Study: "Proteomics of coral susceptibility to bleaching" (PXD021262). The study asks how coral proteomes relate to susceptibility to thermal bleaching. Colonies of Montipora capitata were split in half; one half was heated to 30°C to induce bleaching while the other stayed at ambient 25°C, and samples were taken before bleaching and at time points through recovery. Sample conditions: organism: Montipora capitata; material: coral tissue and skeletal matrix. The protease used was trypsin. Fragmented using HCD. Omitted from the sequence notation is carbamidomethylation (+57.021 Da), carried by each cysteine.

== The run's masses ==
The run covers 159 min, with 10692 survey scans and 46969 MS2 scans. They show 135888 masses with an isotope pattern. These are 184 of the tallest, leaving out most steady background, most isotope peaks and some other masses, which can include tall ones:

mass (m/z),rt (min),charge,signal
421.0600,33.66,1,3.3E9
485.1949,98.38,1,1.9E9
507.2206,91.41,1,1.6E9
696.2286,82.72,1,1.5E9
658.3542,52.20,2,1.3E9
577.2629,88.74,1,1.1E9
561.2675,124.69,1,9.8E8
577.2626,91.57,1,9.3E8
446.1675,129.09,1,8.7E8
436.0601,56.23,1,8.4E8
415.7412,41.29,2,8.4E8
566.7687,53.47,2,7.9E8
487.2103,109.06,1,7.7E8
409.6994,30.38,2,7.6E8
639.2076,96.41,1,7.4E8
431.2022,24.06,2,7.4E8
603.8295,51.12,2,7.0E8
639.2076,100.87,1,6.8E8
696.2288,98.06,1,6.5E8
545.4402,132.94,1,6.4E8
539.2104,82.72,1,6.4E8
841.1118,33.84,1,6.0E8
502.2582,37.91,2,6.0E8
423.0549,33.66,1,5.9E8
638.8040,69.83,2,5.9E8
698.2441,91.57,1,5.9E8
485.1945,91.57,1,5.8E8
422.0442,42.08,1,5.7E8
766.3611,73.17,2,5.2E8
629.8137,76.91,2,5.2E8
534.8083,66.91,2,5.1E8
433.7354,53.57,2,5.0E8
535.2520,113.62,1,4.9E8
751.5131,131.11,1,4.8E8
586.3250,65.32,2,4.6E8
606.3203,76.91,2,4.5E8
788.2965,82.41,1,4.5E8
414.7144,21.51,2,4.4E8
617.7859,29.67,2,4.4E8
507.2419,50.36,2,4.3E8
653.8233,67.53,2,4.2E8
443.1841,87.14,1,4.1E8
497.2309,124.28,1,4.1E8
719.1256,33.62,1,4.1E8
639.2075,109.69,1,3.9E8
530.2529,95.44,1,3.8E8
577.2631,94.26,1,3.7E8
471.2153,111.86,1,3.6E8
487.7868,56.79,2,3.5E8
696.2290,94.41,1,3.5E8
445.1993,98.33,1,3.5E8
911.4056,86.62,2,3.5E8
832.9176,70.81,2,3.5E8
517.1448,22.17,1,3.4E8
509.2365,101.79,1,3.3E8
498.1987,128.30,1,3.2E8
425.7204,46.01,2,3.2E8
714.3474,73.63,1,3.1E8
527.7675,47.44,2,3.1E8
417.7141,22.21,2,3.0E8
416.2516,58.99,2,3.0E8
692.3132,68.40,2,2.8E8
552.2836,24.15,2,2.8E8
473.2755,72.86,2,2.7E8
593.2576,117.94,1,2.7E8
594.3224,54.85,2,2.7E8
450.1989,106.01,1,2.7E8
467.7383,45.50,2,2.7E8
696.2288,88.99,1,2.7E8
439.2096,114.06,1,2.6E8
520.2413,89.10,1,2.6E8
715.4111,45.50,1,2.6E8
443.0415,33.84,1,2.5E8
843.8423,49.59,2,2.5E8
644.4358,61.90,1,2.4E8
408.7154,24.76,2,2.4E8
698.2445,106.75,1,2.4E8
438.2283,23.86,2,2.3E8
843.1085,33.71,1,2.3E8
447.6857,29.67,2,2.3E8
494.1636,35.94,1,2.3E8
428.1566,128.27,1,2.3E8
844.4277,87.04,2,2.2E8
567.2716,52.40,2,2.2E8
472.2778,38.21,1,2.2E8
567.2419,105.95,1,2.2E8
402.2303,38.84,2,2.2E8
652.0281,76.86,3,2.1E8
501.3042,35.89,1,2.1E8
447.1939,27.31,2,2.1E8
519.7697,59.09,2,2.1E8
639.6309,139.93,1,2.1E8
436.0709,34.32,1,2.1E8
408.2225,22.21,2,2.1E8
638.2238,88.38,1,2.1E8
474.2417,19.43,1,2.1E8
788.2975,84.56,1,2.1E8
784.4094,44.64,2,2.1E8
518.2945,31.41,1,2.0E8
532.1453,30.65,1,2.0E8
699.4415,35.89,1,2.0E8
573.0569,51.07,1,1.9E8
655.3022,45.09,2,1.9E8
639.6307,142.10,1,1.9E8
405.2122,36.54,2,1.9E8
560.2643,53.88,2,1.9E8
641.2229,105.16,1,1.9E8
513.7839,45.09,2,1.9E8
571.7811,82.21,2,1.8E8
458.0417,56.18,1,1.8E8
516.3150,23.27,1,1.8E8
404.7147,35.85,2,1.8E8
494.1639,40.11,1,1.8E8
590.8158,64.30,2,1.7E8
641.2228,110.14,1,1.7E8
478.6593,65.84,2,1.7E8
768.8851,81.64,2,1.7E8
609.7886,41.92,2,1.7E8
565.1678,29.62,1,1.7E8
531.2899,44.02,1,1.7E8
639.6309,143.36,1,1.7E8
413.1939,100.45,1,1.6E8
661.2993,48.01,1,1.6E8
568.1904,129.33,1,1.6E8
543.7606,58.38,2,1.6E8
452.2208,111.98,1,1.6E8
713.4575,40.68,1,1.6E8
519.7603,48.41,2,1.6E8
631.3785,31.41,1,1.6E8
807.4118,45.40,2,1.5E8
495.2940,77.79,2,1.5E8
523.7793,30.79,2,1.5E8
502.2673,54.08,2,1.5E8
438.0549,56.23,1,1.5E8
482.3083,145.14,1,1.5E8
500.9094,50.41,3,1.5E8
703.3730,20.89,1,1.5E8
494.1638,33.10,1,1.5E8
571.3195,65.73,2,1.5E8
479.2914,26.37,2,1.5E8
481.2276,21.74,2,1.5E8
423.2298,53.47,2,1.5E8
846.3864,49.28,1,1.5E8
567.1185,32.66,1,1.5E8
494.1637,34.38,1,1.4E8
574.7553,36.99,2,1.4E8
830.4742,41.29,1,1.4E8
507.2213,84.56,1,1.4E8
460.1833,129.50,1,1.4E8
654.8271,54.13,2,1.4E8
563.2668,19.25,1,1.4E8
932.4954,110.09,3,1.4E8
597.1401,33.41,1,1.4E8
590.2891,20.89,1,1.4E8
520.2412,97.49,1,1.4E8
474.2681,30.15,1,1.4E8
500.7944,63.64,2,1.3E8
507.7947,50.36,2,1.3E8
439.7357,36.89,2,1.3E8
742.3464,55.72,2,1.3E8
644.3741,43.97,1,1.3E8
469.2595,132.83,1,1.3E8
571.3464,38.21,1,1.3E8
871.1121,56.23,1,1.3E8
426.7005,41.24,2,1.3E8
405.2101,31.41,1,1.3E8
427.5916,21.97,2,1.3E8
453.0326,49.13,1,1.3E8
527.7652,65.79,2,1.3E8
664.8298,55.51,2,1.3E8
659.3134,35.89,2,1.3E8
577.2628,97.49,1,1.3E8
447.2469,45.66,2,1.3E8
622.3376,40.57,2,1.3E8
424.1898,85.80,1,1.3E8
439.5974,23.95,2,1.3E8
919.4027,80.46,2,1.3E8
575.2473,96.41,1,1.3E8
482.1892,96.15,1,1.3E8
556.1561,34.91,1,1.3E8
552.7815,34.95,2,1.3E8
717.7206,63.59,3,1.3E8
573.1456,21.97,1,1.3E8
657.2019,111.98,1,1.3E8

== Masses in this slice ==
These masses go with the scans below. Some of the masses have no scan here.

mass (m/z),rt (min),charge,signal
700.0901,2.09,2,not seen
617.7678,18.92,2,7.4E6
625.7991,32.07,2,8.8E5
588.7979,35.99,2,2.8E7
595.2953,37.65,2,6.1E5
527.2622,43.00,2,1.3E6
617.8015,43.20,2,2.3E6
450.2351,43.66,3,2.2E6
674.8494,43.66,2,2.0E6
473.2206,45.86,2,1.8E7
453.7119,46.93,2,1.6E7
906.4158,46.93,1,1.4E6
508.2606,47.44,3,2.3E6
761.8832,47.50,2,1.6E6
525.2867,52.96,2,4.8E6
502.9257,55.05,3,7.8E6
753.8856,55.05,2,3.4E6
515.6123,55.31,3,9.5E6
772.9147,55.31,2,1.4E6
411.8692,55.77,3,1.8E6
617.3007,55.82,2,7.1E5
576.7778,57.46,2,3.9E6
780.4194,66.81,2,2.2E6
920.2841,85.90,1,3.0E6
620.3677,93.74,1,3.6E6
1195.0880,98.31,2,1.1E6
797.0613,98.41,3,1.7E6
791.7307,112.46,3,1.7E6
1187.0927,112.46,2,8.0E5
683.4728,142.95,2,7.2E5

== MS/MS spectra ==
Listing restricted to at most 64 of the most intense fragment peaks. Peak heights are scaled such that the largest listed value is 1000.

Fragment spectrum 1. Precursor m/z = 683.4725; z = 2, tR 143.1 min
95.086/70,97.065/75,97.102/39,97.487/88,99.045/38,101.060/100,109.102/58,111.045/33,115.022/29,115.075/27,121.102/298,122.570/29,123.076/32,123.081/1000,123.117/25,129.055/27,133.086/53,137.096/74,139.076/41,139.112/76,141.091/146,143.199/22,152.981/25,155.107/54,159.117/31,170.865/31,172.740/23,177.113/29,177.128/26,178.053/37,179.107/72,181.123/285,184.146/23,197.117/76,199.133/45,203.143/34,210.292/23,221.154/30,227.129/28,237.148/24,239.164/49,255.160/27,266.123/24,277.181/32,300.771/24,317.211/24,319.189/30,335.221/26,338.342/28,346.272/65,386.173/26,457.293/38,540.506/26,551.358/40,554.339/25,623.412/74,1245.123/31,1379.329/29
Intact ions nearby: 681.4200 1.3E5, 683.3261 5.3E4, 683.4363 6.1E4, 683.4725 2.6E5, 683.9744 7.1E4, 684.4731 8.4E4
Ranked matches: unknown

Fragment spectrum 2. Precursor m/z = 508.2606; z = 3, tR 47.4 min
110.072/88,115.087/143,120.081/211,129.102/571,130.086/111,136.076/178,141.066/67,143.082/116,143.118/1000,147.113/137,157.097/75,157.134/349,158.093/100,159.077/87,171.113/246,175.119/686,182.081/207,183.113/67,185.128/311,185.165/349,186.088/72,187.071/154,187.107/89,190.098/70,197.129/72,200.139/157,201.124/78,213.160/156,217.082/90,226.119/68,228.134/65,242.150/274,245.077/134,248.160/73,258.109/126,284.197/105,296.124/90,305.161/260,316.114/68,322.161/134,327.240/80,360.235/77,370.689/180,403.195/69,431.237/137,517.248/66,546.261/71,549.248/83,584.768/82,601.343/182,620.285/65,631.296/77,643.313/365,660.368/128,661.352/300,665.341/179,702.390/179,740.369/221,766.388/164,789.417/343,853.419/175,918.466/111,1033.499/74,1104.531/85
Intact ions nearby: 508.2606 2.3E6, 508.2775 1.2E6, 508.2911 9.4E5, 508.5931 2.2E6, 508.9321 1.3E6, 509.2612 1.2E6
Ranked matches:
* GILAADESTGTM(ox)GKR (90%)
Explained peaks:
143.118 a2
175.119 y1
789.417 y8-CH4SO
171.113 b2
601.343 y6-CH4SO
702.390 y7-CH4SO
665.341 y6
853.419 y8
766.388 y7
258.109 internal AAD
918.466 y9-CH4SO
284.197 b3
158.093 y1-NH3
1104.531 y11-CH4SO
549.248 y10++
584.768 y11++
360.235 y3
316.114 internal ADE
517.248 y10-CH4SO++
620.285 y12++

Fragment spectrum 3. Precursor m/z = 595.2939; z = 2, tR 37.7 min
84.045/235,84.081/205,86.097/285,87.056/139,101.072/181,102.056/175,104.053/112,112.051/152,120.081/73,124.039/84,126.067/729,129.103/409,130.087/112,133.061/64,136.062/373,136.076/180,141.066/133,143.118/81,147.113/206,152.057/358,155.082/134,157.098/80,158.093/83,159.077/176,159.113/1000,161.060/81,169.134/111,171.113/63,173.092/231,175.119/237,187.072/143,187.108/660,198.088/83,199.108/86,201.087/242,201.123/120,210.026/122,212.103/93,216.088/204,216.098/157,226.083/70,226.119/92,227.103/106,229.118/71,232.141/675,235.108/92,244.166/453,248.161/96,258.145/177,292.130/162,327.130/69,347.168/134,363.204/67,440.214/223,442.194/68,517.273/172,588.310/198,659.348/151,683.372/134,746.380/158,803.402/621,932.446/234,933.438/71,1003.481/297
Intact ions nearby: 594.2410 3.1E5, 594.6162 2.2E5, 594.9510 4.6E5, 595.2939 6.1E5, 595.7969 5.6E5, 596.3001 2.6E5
Ranked matches:
* SVAEGSAAAVDGR (99%)
Explained peaks:
159.113 a2
232.141 y2
187.108 b2
803.402 y9
1003.481 y11
175.119 y1
84.045 immonium E-H2O
932.446 y10
588.310 y6
258.145 b3
102.056 immonium E
517.273 y5
746.380 y8
216.098 internal GSA
659.348 y7
347.168 y3
158.093 y1-NH3
198.088 internal GSA-H2O

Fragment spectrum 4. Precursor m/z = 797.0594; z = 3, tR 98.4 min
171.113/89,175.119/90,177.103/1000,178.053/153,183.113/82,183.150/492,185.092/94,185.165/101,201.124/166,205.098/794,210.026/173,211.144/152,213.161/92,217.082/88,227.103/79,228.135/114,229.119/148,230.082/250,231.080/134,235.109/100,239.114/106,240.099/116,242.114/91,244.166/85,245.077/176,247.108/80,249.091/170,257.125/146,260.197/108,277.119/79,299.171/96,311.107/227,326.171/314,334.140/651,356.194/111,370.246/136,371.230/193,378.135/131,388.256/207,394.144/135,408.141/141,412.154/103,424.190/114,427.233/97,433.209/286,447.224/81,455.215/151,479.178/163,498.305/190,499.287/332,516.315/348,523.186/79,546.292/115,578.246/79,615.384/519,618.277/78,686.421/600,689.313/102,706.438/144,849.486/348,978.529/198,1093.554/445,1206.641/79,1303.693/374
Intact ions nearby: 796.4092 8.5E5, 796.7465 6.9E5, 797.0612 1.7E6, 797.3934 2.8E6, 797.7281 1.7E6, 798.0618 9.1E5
Ranked matches:
* GFEVLYM(ox)TEPIDEYAVQQLK (99%)
Explained peaks:
177.103 a2
205.098 b2
334.140 b3
686.421 y6
615.384 y5
183.150 internal PI-CO
1093.554 y9
1303.693 y11
849.486 y7
516.315 y4
499.287 y4-NH3
326.171 internal PID
433.209 b4
311.107 internal YM(ox)
388.256 y3
978.529 y8
371.230 y3-NH3
498.305 y4-H2O
245.077 internal DE
249.091 internal M(ox)T
201.124 internal EV-CO
479.178 internal DEYA
211.144 internal PI
455.215 internal EPID
229.119 internal EV
257.125 internal QQ
408.141 internal DEY
370.246 y3-H2O
394.144 internal YM(ox)T-H2O
231.080 internal M(ox)T-H2O
378.135 internal M(ox)TE
546.292 b5
228.135 internal VQ
424.190 internal LYM(ox)
356.194 internal VQQ
260.197 y2
412.154 internal YM(ox)T
689.313 internal PIDEYA
185.165 internal VL-CO
235.109 internal YA
427.233 internal AVQQ
299.171 internal AVQ
213.161 internal VL
171.113 internal AV
217.082 internal DE-CO
277.119 internal FE
1206.641 y10
227.103 internal EP
618.277 internal PIDEY

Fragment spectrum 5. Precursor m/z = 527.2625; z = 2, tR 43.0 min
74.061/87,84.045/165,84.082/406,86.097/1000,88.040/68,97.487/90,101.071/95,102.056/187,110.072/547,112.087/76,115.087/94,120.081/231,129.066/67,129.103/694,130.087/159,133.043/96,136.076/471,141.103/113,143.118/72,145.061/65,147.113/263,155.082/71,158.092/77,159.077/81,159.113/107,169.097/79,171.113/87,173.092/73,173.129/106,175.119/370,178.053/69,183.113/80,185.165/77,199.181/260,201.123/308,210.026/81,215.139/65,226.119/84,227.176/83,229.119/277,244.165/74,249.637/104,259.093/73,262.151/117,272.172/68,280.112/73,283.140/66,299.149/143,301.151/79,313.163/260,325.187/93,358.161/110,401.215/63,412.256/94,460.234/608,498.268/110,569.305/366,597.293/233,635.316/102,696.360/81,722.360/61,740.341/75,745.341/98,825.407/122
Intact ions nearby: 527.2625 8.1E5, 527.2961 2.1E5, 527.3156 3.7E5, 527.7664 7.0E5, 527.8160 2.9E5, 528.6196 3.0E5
Ranked matches:
* VEEVHPMGR (99%)
Explained peaks:
460.234 y4
110.072 immonium H
175.119 y1
201.123 a2
229.119 b2
597.293 y5
102.056 immonium E
84.045 immonium E-H2O
299.149 y5++
825.407 y7
358.161 b3
696.360 y6
158.092 y1-NH3
112.087 immonium R-NH3

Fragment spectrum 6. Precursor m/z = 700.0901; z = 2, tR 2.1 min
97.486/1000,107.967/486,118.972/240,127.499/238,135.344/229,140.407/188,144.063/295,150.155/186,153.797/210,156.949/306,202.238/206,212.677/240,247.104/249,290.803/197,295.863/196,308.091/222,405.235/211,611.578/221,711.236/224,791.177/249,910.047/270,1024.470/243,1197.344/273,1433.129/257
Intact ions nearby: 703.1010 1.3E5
Ranked matches: unknown

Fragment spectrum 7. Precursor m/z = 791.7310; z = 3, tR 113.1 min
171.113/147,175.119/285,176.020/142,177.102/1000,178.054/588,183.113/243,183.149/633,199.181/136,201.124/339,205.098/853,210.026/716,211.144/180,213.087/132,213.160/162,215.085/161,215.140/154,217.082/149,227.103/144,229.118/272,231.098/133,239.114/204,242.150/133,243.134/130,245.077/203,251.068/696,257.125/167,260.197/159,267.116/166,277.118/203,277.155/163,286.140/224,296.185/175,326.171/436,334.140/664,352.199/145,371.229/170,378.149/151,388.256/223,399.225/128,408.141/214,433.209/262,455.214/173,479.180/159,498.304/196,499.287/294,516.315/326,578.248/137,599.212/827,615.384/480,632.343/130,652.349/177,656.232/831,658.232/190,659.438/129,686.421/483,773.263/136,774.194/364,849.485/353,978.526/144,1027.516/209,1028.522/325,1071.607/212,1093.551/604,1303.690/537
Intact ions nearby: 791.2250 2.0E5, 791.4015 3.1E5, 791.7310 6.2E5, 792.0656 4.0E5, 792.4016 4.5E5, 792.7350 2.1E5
Compared with scan 4, the neutral mass is about 15.99 Da lighter. Shared peaks include that scan's y3, y4, y5, y6, y7, y8, y9 and y11.
Ranked matches:
* GFEVLYMTEPIDEYAVQQLK (99%)
Explained peaks:
177.102 a2
205.098 b2
334.140 b3
1093.551 y9
1303.690 y11
686.421 y6
615.384 y5
326.171 internal PID
849.485 y7
516.315 y4
499.287 y4-NH3
433.209 b4
388.256 y3
408.141 internal DEY
498.304 y4-H2O
652.349 y11++
455.214 internal EPID
371.229 y3-NH3
260.197 y2
479.180 internal DEYA
978.526 y8

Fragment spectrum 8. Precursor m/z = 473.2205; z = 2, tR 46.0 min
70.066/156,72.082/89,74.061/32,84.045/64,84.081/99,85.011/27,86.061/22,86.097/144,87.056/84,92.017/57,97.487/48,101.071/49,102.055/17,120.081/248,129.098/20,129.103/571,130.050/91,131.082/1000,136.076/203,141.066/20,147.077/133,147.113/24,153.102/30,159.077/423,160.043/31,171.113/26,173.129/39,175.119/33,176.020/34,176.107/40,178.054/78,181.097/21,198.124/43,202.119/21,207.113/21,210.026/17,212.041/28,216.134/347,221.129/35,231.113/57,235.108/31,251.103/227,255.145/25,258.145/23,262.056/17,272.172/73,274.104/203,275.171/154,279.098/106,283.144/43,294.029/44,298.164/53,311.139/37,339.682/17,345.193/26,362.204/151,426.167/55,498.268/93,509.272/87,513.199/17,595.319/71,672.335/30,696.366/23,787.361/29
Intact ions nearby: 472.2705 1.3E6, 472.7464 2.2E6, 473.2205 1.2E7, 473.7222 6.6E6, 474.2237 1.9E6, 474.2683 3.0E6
Ranked matches:
* SADYFSKQ (99%)
Explained peaks:
131.082 a2
159.077 b2
216.134 internal SK
120.081 immonium F
251.103 internal DY-CO
136.076 immonium Y
274.104 b3
275.171 y2
362.204 y3
147.077 y1
279.098 internal DY
84.081 immonium K-NH3
130.050 y1-NH3
509.272 y4
84.045 immonium Q-NH3
426.167 internal DYF
101.071 immonium Q
198.124 internal SK-H2O
283.144 internal YF-CO
311.139 internal YF
235.108 internal FS
672.335 y5
787.361 y6
258.145 y2-NH3
207.113 internal FS-CO
141.066 b2-H2O
513.199 internal DYFS

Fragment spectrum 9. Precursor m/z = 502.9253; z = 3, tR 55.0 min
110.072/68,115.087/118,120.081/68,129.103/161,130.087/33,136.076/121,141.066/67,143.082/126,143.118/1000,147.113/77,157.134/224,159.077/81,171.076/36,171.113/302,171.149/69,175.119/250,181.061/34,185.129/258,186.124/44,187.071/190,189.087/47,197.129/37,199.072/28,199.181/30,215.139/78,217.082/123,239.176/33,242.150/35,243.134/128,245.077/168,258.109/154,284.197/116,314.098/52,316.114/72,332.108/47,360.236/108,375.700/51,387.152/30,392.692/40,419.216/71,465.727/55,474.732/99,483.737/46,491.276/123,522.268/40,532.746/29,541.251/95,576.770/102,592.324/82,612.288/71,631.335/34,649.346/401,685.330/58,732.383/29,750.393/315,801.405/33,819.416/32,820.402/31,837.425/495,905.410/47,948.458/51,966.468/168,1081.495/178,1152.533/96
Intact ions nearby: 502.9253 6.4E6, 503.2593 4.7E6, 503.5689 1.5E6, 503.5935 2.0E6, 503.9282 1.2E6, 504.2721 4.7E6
Relative to scan 2, the neutral mass is about 16.01 Da lighter. Shared peaks include scan 2's b2, b3, y1 and y3. Moved by the same mass, divided by the ion's charge: that scan's y6 to 649.346, y7 to 750.393, y8 to 837.425, y10++ to 541.251, y11++ to 576.770.
Ranked matches:
* GILAADESTGTMGKR (99%)
Explained peaks:
143.118 a2
837.425 y8
649.346 y6
750.393 y7
171.113 b2
185.129 internal LA
175.119 y1
157.134 internal LA-CO
187.071 internal AD
1081.495 y10
245.077 internal DE
966.468 y9
258.109 internal AAD
143.082 internal AA
491.276 y4
217.082 internal ES
115.087 internal AA-CO
284.197 b3
360.236 y3
576.770 y11++
474.732 y9-H2O++
1152.533 y11
541.251 y10++
592.324 y5
159.077 internal TG
316.114 internal ADE
419.216 y8++
612.288 y12++
141.066 internal TG-H2O
314.098 internal DES-H2O
948.458 y9-H2O
375.700 y7++
189.087 internal ST
332.108 internal DES
483.737 y9++
186.124 internal GK
171.076 internal ST-H2O
631.335 y6-H2O
819.416 y8-H2O
820.402 y8-NH3
387.152 internal AADE
732.383 y7-H2O
199.072 internal ES-H2O

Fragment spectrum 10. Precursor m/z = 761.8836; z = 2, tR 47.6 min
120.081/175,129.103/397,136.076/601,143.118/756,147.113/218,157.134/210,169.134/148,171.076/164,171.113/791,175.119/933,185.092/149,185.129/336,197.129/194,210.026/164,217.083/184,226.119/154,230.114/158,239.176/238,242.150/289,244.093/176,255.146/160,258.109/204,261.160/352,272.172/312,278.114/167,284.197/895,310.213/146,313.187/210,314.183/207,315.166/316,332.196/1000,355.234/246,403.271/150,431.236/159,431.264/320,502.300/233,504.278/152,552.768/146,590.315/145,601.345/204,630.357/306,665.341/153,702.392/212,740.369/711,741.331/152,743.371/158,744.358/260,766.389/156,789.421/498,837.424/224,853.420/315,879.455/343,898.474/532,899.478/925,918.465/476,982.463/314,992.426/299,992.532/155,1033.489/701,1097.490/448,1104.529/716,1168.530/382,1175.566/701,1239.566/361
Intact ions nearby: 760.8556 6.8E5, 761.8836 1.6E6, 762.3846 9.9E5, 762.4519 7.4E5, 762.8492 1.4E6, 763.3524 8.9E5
The same neutral mass as scan 2, at another charge and at about the same time. Shared peaks include scan 2's b2, b3, y1, y6, y7 and y8.
Ranked matches:
* GILAADESTGTM(ox)GKR (99%)
Explained peaks:
175.119 y1
284.197 b3
171.113 b2
143.118 a2
1104.529 y11-CH4SO
1033.489 y10-CH4SO
1175.566 y12-CH4SO
789.421 y8-CH4SO
918.465 y9-CH4SO
1097.490 y10
1168.530 y11
1239.566 y12
853.420 y8
982.463 y9
355.234 b4
702.392 y7-CH4SO
601.345 y6-CH4SO
258.109 internal AAD
766.389 y7
665.341 y6

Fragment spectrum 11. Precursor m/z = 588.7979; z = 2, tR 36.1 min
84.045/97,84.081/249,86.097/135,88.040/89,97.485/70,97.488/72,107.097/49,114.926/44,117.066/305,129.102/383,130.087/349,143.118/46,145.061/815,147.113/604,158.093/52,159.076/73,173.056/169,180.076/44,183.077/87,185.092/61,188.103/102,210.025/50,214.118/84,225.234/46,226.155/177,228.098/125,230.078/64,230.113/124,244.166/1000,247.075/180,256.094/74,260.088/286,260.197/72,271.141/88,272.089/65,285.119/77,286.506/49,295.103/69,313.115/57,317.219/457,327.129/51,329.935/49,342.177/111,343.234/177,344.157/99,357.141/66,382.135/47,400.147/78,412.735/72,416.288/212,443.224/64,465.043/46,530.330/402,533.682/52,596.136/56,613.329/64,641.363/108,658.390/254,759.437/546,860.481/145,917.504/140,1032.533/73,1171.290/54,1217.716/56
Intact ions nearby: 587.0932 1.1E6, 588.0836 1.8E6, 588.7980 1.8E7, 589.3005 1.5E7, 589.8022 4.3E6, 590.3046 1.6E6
Ranked matches:
* SGDGTTQNVGIK (99%)
Explained peaks:
145.061 b2
147.113 y1
759.437 y7
317.219 y3
530.330 y5
129.102 y1-H2O
130.087 y1-NH3
117.066 a2
260.088 b3
658.390 y6
84.081 immonium K-NH3
416.288 y4
173.056 internal GD
860.481 y8
917.504 y9
86.097 immonium L/I
230.113 internal TQ
342.177 internal QNV
641.363 y6-NH3
344.157 internal TQN
84.045 immonium Q-NH3
88.040 immonium D
271.141 internal NVG
214.118 internal NV
400.147 b5-H2O
1032.533 y10
159.076 internal GT
260.197 y2
230.078 internal GDG
443.224 internal TQNV

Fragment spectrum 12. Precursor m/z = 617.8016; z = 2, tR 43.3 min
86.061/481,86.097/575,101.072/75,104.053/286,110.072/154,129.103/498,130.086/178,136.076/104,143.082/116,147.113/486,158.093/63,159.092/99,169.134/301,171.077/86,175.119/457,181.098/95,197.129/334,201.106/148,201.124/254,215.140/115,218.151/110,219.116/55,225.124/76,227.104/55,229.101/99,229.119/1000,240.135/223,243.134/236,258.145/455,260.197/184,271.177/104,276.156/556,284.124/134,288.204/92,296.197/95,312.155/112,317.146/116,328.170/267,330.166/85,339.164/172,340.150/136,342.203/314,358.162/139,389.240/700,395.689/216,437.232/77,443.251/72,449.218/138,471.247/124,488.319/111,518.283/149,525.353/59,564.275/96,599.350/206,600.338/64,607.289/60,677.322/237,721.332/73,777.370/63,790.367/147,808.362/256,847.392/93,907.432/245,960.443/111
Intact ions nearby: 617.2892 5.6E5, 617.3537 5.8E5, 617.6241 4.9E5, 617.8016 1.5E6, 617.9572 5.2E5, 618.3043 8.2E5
Ranked matches:
* MPVVSNSACAAK (99%)
Explained peaks:
129.103 y1-H2O
147.113 y1
104.053 immonium M
328.170 b3
808.362 y8
201.124 y2-NH3
907.432 y9
130.086 y1-NH3
201.106 a2
449.218 y4
218.151 y2
271.177 y3-H2O
229.101 b2
296.197 internal PVV
721.332 y7
607.289 y6

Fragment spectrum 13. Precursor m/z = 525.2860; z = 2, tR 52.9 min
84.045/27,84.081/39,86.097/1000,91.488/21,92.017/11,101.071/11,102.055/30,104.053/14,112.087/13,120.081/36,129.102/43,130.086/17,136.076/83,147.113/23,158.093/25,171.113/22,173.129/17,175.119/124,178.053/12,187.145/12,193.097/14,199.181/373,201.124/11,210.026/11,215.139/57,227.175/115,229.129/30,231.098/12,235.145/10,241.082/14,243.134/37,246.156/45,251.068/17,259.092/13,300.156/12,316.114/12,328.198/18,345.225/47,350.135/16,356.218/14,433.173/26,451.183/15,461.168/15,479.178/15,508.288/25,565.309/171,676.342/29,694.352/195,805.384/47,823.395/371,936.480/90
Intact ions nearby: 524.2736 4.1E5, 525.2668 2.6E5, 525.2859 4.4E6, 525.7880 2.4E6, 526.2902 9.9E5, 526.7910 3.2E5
Ranked matches:
* ILEEGYVAR (99%)
Explained peaks:
86.097 immonium L/I
199.181 a2
823.395 y7
694.352 y6
565.309 y5
175.119 y1
227.175 b2
936.480 y8
136.076 immonium Y
215.139 internal LE-CO
345.225 y3
805.384 y7-H2O
246.156 y2
243.134 internal LE
229.129 y2-NH3
102.055 immonium E
676.342 y6-H2O
84.045 immonium E-H2O
158.093 y1-NH3
508.288 y4
171.113 internal VA
328.198 y3-NH3
350.135 internal EGY
479.178 internal EEGY
356.218 b3
241.082 internal EE-H2O
112.087 immonium R-NH3
259.092 internal EE
316.114 internal EEG
231.098 internal EE-CO

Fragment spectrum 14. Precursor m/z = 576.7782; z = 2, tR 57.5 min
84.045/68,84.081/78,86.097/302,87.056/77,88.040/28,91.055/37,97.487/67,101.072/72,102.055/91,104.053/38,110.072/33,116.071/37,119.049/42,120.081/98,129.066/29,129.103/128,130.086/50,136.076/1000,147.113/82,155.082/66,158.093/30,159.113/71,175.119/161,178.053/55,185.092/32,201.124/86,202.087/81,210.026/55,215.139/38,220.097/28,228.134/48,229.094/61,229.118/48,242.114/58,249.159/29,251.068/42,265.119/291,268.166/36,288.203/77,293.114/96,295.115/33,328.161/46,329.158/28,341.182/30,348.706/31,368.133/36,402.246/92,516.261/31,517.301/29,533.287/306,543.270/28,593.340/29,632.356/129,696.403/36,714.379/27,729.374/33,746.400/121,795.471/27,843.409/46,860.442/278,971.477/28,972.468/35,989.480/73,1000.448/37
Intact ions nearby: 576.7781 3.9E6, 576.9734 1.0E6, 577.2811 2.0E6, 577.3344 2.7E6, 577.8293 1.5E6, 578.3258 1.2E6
Ranked matches:
* YENNVMNIR (99%)
Explained peaks:
136.076 immonium Y
533.287 y4
86.097 immonium L/I
265.119 a2
860.442 y7
175.119 y1
632.356 y5
746.400 y6
293.114 b2
402.246 y3
102.055 immonium E
87.056 immonium N
288.203 y2
989.480 y8
84.045 immonium E-H2O
229.094 internal NN
228.134 internal NI
328.161 internal NNV
843.409 y7-NH3
104.053 immonium M
729.374 y6-NH3
516.261 y4-NH3
158.093 y1-NH3
971.477 y8-H2O

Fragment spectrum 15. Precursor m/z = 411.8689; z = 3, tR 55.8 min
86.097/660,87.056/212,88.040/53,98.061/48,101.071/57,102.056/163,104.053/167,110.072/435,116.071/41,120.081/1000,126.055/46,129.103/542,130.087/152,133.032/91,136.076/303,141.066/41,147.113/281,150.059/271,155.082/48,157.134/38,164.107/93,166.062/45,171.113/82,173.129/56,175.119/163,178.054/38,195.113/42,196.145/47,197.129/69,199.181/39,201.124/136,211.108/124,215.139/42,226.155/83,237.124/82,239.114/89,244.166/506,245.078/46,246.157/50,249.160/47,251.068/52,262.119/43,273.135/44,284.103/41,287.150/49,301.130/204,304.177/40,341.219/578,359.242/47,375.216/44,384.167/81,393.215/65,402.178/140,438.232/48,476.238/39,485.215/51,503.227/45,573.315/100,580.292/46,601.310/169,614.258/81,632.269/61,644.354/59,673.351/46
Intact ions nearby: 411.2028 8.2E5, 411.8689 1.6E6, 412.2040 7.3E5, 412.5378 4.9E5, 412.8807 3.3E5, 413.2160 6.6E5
Ranked matches:
* TYHTEFNPPK (99%)
Explained peaks:
120.081 immonium F
341.219 y3
129.103 y1-H2O
244.166 y2
110.072 immonium H
136.076 immonium Y
147.113 y1
87.056 immonium N
301.130 internal YH
102.056 immonium E
130.087 y1-NH3
402.178 b3
239.114 internal HT
226.155 y2-H2O
171.113 y3++
237.124 a2
384.167 b3-H2O
614.258 b5-H2O
632.269 b5
485.215 b4-H2O
438.232 y4-NH3
503.227 b4
273.135 internal YH-CO
262.119 internal FN
195.113 internal PP
476.238 y8-H2O++

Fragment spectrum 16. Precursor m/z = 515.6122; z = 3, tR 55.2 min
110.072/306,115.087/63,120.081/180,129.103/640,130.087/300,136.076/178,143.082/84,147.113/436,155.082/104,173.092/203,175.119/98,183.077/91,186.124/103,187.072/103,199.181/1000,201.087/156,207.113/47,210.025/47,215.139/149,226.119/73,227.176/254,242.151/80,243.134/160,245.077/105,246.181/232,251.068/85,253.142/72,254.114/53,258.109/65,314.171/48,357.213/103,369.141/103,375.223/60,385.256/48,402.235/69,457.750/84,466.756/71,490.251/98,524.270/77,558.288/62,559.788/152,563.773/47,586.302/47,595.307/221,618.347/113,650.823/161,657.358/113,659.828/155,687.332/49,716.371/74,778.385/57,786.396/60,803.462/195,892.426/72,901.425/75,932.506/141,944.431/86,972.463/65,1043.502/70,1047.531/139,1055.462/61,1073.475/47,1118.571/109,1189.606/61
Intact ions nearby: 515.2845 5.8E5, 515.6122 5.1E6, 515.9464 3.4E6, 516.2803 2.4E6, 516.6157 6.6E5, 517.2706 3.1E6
Ranked matches:
* LLEAADEGKKDEVK (99%)
Explained peaks:
199.181 a2
129.103 y1-H2O
147.113 y1
130.087 y1-NH3
227.176 b2
246.181 y2
595.307 y11++
173.092 internal EA-CO
803.462 y7
650.823 y12-H2O++
243.134 internal LE
201.087 internal EA
659.828 y12++
559.788 y10++
215.139 internal LE-CO
932.506 y8
1047.531 y9
618.347 y5
1118.571 y10
245.077 internal DE
357.213 y3-H2O
186.124 internal GK
187.072 internal AD
490.251 y4
183.077 internal EA-H2O
143.082 internal AA
457.750 y8-H2O++
524.270 y9++
716.371 y13++
466.756 y8++
402.235 y7++
258.109 internal AAD
115.087 internal AA-CO
1189.606 y11
375.223 y3
314.171 internal LEA
586.302 y11-H2O++

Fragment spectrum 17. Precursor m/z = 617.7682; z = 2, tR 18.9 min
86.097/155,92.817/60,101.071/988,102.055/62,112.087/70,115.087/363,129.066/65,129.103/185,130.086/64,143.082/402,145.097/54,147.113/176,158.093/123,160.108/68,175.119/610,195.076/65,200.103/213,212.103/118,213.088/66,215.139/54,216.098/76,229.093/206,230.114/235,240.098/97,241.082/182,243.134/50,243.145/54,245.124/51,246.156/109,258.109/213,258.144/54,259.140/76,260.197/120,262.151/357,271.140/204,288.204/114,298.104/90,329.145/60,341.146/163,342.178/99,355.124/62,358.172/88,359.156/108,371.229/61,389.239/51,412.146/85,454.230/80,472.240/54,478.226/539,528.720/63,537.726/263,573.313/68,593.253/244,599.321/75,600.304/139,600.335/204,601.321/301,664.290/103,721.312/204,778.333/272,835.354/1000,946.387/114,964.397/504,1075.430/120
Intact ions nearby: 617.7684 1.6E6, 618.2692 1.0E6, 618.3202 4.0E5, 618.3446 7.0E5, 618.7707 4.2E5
Ranked matches:
* AAQEGGGADSESR (99%)
Explained peaks:
835.354 y9
101.071 immonium Q
175.119 y1
478.226 y4
964.397 y10
143.082 b2
115.087 a2
262.151 y2
778.333 y8
537.726 y11-H2O++
593.253 y5
230.114 internal QE-CO
200.103 internal AQ
258.109 internal QE
271.140 b3
721.312 y7
158.093 y1-NH3
1075.430 y11-NH3
946.387 y10-H2O
664.290 y6
240.098 internal QE-H2O
112.087 immonium R-NH3
129.066 internal GA
102.055 immonium E
329.145 internal AQE
243.145 a3
245.124 y2-NH3

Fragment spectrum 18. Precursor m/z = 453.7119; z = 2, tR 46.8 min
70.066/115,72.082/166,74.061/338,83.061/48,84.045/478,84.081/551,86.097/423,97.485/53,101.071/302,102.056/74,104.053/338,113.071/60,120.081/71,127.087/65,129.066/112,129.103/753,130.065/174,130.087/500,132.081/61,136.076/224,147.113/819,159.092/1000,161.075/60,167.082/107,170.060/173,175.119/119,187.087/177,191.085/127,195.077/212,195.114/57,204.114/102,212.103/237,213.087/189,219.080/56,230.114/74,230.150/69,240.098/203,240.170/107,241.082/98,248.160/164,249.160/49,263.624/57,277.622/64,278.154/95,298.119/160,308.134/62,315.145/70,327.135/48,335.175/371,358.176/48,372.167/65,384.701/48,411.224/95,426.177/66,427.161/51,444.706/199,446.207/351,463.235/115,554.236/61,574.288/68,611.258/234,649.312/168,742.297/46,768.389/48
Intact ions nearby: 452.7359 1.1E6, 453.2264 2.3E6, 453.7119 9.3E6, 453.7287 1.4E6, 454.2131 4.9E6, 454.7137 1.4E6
Ranked matches:
* QEWQGMK (99%)
Explained peaks:
159.092 immonium W
147.113 y1
129.103 y1-H2O
84.081 immonium K-NH3
130.087 y1-NH3
84.045 immonium E-H2O
335.175 y3
446.207 y4-NH3
104.053 immonium M
101.071 a1
611.258 b5-H2O
240.098 b2-H2O
444.706 prec-H2O++
649.312 y5
463.235 y4
241.082 b2-NH3
278.154 y2
102.056 immonium E
230.114 a2
315.145 internal WQ
426.177 b3-H2O
372.167 internal WQG
554.236 b4-H2O
427.161 b3-NH3
742.297 b6-H2O

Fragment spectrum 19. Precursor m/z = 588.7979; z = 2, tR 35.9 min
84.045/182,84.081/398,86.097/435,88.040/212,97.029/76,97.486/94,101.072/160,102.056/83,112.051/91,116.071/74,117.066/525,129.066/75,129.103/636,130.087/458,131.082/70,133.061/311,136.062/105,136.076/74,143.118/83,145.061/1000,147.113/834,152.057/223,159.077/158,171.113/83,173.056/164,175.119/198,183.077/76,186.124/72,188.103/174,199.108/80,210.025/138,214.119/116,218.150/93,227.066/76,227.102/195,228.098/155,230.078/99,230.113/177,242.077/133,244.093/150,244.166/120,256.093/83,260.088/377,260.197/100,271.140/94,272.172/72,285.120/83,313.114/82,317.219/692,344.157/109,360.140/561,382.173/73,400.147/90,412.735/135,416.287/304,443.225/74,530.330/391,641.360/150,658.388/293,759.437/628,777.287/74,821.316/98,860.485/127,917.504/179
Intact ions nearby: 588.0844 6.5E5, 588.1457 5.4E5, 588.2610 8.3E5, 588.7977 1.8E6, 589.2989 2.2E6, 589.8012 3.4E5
The same precursor as scan 11 and at about the same time. Shared peaks include scan 11's y2, y3, y4, y5, y6, y7, y8 and y9.
Ranked matches:
* SGDGTTQNVGIK (99%)
Explained peaks:
145.061 b2
147.113 y1
317.219 y3
129.103 y1-H2O
759.437 y7
117.066 a2
130.087 y1-NH3
86.097 immonium L/I
84.081 immonium K-NH3
530.330 y5
260.088 b3
416.287 y4
658.388 y6
88.040 immonium D
84.045 immonium Q-NH3
917.504 y9
230.113 internal TQ
173.056 internal GD
101.072 immonium Q
159.077 internal GT
641.360 y6-NH3
242.077 b3-H2O
860.485 y8
214.119 internal NV
344.157 internal TQN
260.197 y2
230.078 internal GDG
271.140 internal NVG
400.147 b5-H2O
143.118 internal GI-CO
171.113 internal GI
443.225 internal TQNV
186.124 internal NV-CO
131.082 internal GT-CO

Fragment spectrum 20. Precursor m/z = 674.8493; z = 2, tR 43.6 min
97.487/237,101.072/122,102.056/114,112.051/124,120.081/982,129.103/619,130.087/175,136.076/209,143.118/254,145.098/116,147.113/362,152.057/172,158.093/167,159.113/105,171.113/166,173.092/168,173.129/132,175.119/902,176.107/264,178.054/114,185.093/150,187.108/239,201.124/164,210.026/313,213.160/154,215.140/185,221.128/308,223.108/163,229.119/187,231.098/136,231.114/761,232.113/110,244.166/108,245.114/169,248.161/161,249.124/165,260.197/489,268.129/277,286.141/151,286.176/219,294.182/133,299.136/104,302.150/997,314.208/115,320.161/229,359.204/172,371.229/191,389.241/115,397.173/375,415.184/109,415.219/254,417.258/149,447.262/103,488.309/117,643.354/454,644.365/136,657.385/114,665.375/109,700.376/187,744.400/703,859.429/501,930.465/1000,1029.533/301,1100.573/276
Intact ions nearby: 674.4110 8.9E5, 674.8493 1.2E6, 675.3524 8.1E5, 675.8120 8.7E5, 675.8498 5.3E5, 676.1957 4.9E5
Ranked matches:
* FTAVADTPENKR (99%)
Explained peaks:
930.465 y8
302.150 b3-H2O
120.081 immonium F
175.119 y1
231.114 b2-H2O
744.400 y6
859.429 y7
643.354 y5
221.128 a2
1029.533 y9
1100.573 y10
143.118 internal AV-CO
320.161 b3
173.092 internal TA
158.093 y1-NH3
171.113 internal AV
249.124 b2
286.141 internal VAD
417.258 y3
145.098 internal TA-CO
102.056 immonium E

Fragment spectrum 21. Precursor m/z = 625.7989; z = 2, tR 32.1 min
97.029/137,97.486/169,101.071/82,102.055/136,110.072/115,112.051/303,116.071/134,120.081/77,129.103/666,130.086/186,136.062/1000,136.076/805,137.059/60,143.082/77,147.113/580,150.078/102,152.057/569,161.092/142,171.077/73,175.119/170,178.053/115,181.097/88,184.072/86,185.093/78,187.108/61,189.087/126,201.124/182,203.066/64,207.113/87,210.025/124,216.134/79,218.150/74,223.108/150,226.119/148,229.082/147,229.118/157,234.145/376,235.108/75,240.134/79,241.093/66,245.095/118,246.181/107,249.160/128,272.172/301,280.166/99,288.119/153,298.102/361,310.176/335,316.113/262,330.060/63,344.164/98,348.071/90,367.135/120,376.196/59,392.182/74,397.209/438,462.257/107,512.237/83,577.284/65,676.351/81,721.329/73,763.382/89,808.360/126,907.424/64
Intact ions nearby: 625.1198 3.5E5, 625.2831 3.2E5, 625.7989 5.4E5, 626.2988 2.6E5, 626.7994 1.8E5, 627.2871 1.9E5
Relative to scan 12, this peptide measures about 15.99 Da heavier. The peaks in common include scan 12's y1, y2, y7, y8 and y9. Moved by the same mass: scan 12's b2 to 245.095, b3 to 344.164.
Ranked matches:
* M(ox)PVVSNSACAAK (90%)
Explained peaks:
129.103 y1-H2O
147.113 y1
130.086 y1-NH3
201.124 y2-NH3
808.360 y8
245.095 b2
280.166 b3-CH4SO
344.164 b3
181.097 b2-CH4SO
218.150 y2
721.329 y7
907.424 y9

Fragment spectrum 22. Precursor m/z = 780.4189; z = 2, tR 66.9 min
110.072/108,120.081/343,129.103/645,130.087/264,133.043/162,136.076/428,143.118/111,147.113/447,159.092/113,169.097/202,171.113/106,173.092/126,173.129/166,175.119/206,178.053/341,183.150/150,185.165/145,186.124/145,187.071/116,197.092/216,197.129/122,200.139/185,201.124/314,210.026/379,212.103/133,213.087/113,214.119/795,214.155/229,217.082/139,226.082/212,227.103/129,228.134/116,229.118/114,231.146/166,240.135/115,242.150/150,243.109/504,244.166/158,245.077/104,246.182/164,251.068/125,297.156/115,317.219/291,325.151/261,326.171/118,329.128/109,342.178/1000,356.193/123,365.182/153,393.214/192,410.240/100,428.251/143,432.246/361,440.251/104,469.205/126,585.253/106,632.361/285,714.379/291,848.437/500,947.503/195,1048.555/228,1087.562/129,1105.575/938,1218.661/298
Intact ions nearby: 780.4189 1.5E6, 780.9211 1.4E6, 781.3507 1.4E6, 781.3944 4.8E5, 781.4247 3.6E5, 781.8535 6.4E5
Ranked matches:
* VNQIGTVSESIDAVK (99%)
Explained peaks:
342.178 b3
1105.575 y11
214.119 b2
129.103 y1-H2O
243.109 internal NQ
848.437 y8
147.113 y1
432.246 y4
201.124 internal TV
1218.661 y12
317.219 y3
632.361 y6
130.087 y1-NH3
325.151 b3-NH3
214.155 internal QI-CO
1048.555 y10
197.092 b2-NH3
947.503 y9
173.129 internal TV-CO
246.182 y2
242.150 internal QI
186.124 a2
217.082 internal SE
1087.562 y11-H2O
356.193 internal NQI
187.071 internal DA
229.118 internal ID
143.118 internal IG-CO
171.113 internal IG

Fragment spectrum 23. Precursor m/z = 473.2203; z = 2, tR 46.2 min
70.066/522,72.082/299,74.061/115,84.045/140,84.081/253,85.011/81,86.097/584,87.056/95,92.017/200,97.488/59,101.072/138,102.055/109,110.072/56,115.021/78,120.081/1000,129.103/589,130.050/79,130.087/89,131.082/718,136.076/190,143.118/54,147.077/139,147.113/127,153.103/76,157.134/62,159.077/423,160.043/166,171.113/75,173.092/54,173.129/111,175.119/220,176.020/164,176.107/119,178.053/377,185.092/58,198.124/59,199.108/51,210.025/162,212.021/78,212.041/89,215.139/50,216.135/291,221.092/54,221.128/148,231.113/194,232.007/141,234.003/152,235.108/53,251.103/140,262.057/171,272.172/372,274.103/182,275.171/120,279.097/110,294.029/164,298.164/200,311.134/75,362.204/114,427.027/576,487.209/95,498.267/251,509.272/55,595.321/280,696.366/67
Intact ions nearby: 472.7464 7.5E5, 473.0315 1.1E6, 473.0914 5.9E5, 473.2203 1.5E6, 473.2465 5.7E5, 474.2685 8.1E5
The same precursor as scan 8 and at about the same time. The peaks in common include that scan's b2, b3, y1, y2, y3 and y4.
Ranked matches:
* SADYFSKQ (99%)
Explained peaks:
120.081 immonium F
131.082 a2
159.077 b2
84.081 immonium K-NH3
136.076 immonium Y
274.103 b3
84.045 immonium Q-NH3
147.077 y1
101.072 immonium Q
275.171 y2
362.204 y3
130.050 y1-NH3
509.272 y4

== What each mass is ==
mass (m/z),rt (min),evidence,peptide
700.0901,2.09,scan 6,unassigned
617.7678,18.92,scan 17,AAQEGGGADSESR
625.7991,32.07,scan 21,M(ox)PVVSNSACAAK
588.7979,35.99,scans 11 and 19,SGDGTTQNVGIK
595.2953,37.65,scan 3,SVAEGSAAAVDGR
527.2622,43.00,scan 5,VEEVHPMGR
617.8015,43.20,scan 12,MPVVSNSACAAK
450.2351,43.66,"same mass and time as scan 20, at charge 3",FTAVADTPENKR
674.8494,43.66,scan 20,FTAVADTPENKR
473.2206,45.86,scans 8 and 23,SADYFSKQ
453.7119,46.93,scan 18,QEWQGMK
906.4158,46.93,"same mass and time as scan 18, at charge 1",QEWQGMK
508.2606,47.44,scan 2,GILAADESTGTM(ox)GKR
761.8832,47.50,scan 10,GILAADESTGTM(ox)GKR
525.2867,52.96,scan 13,ILEEGYVAR
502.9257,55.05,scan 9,GILAADESTGTMGKR
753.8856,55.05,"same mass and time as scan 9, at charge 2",GILAADESTGTMGKR
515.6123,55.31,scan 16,LLEAADEGKKDEVK
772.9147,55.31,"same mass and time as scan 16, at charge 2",LLEAADEGKKDEVK
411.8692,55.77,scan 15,TYHTEFNPPK
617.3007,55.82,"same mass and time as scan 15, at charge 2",TYHTEFNPPK
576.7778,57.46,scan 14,YENNVMNIR
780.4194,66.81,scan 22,VNQIGTVSESIDAVK
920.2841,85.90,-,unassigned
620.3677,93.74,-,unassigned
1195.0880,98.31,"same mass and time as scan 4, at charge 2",GFEVLYM(ox)TEPIDEYAVQQLK
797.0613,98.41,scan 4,GFEVLYM(ox)TEPIDEYAVQQLK
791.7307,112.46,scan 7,GFEVLYMTEPIDEYAVQQLK
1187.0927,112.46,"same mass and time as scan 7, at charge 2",GFEVLYMTEPIDEYAVQQLK
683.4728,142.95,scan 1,unassigned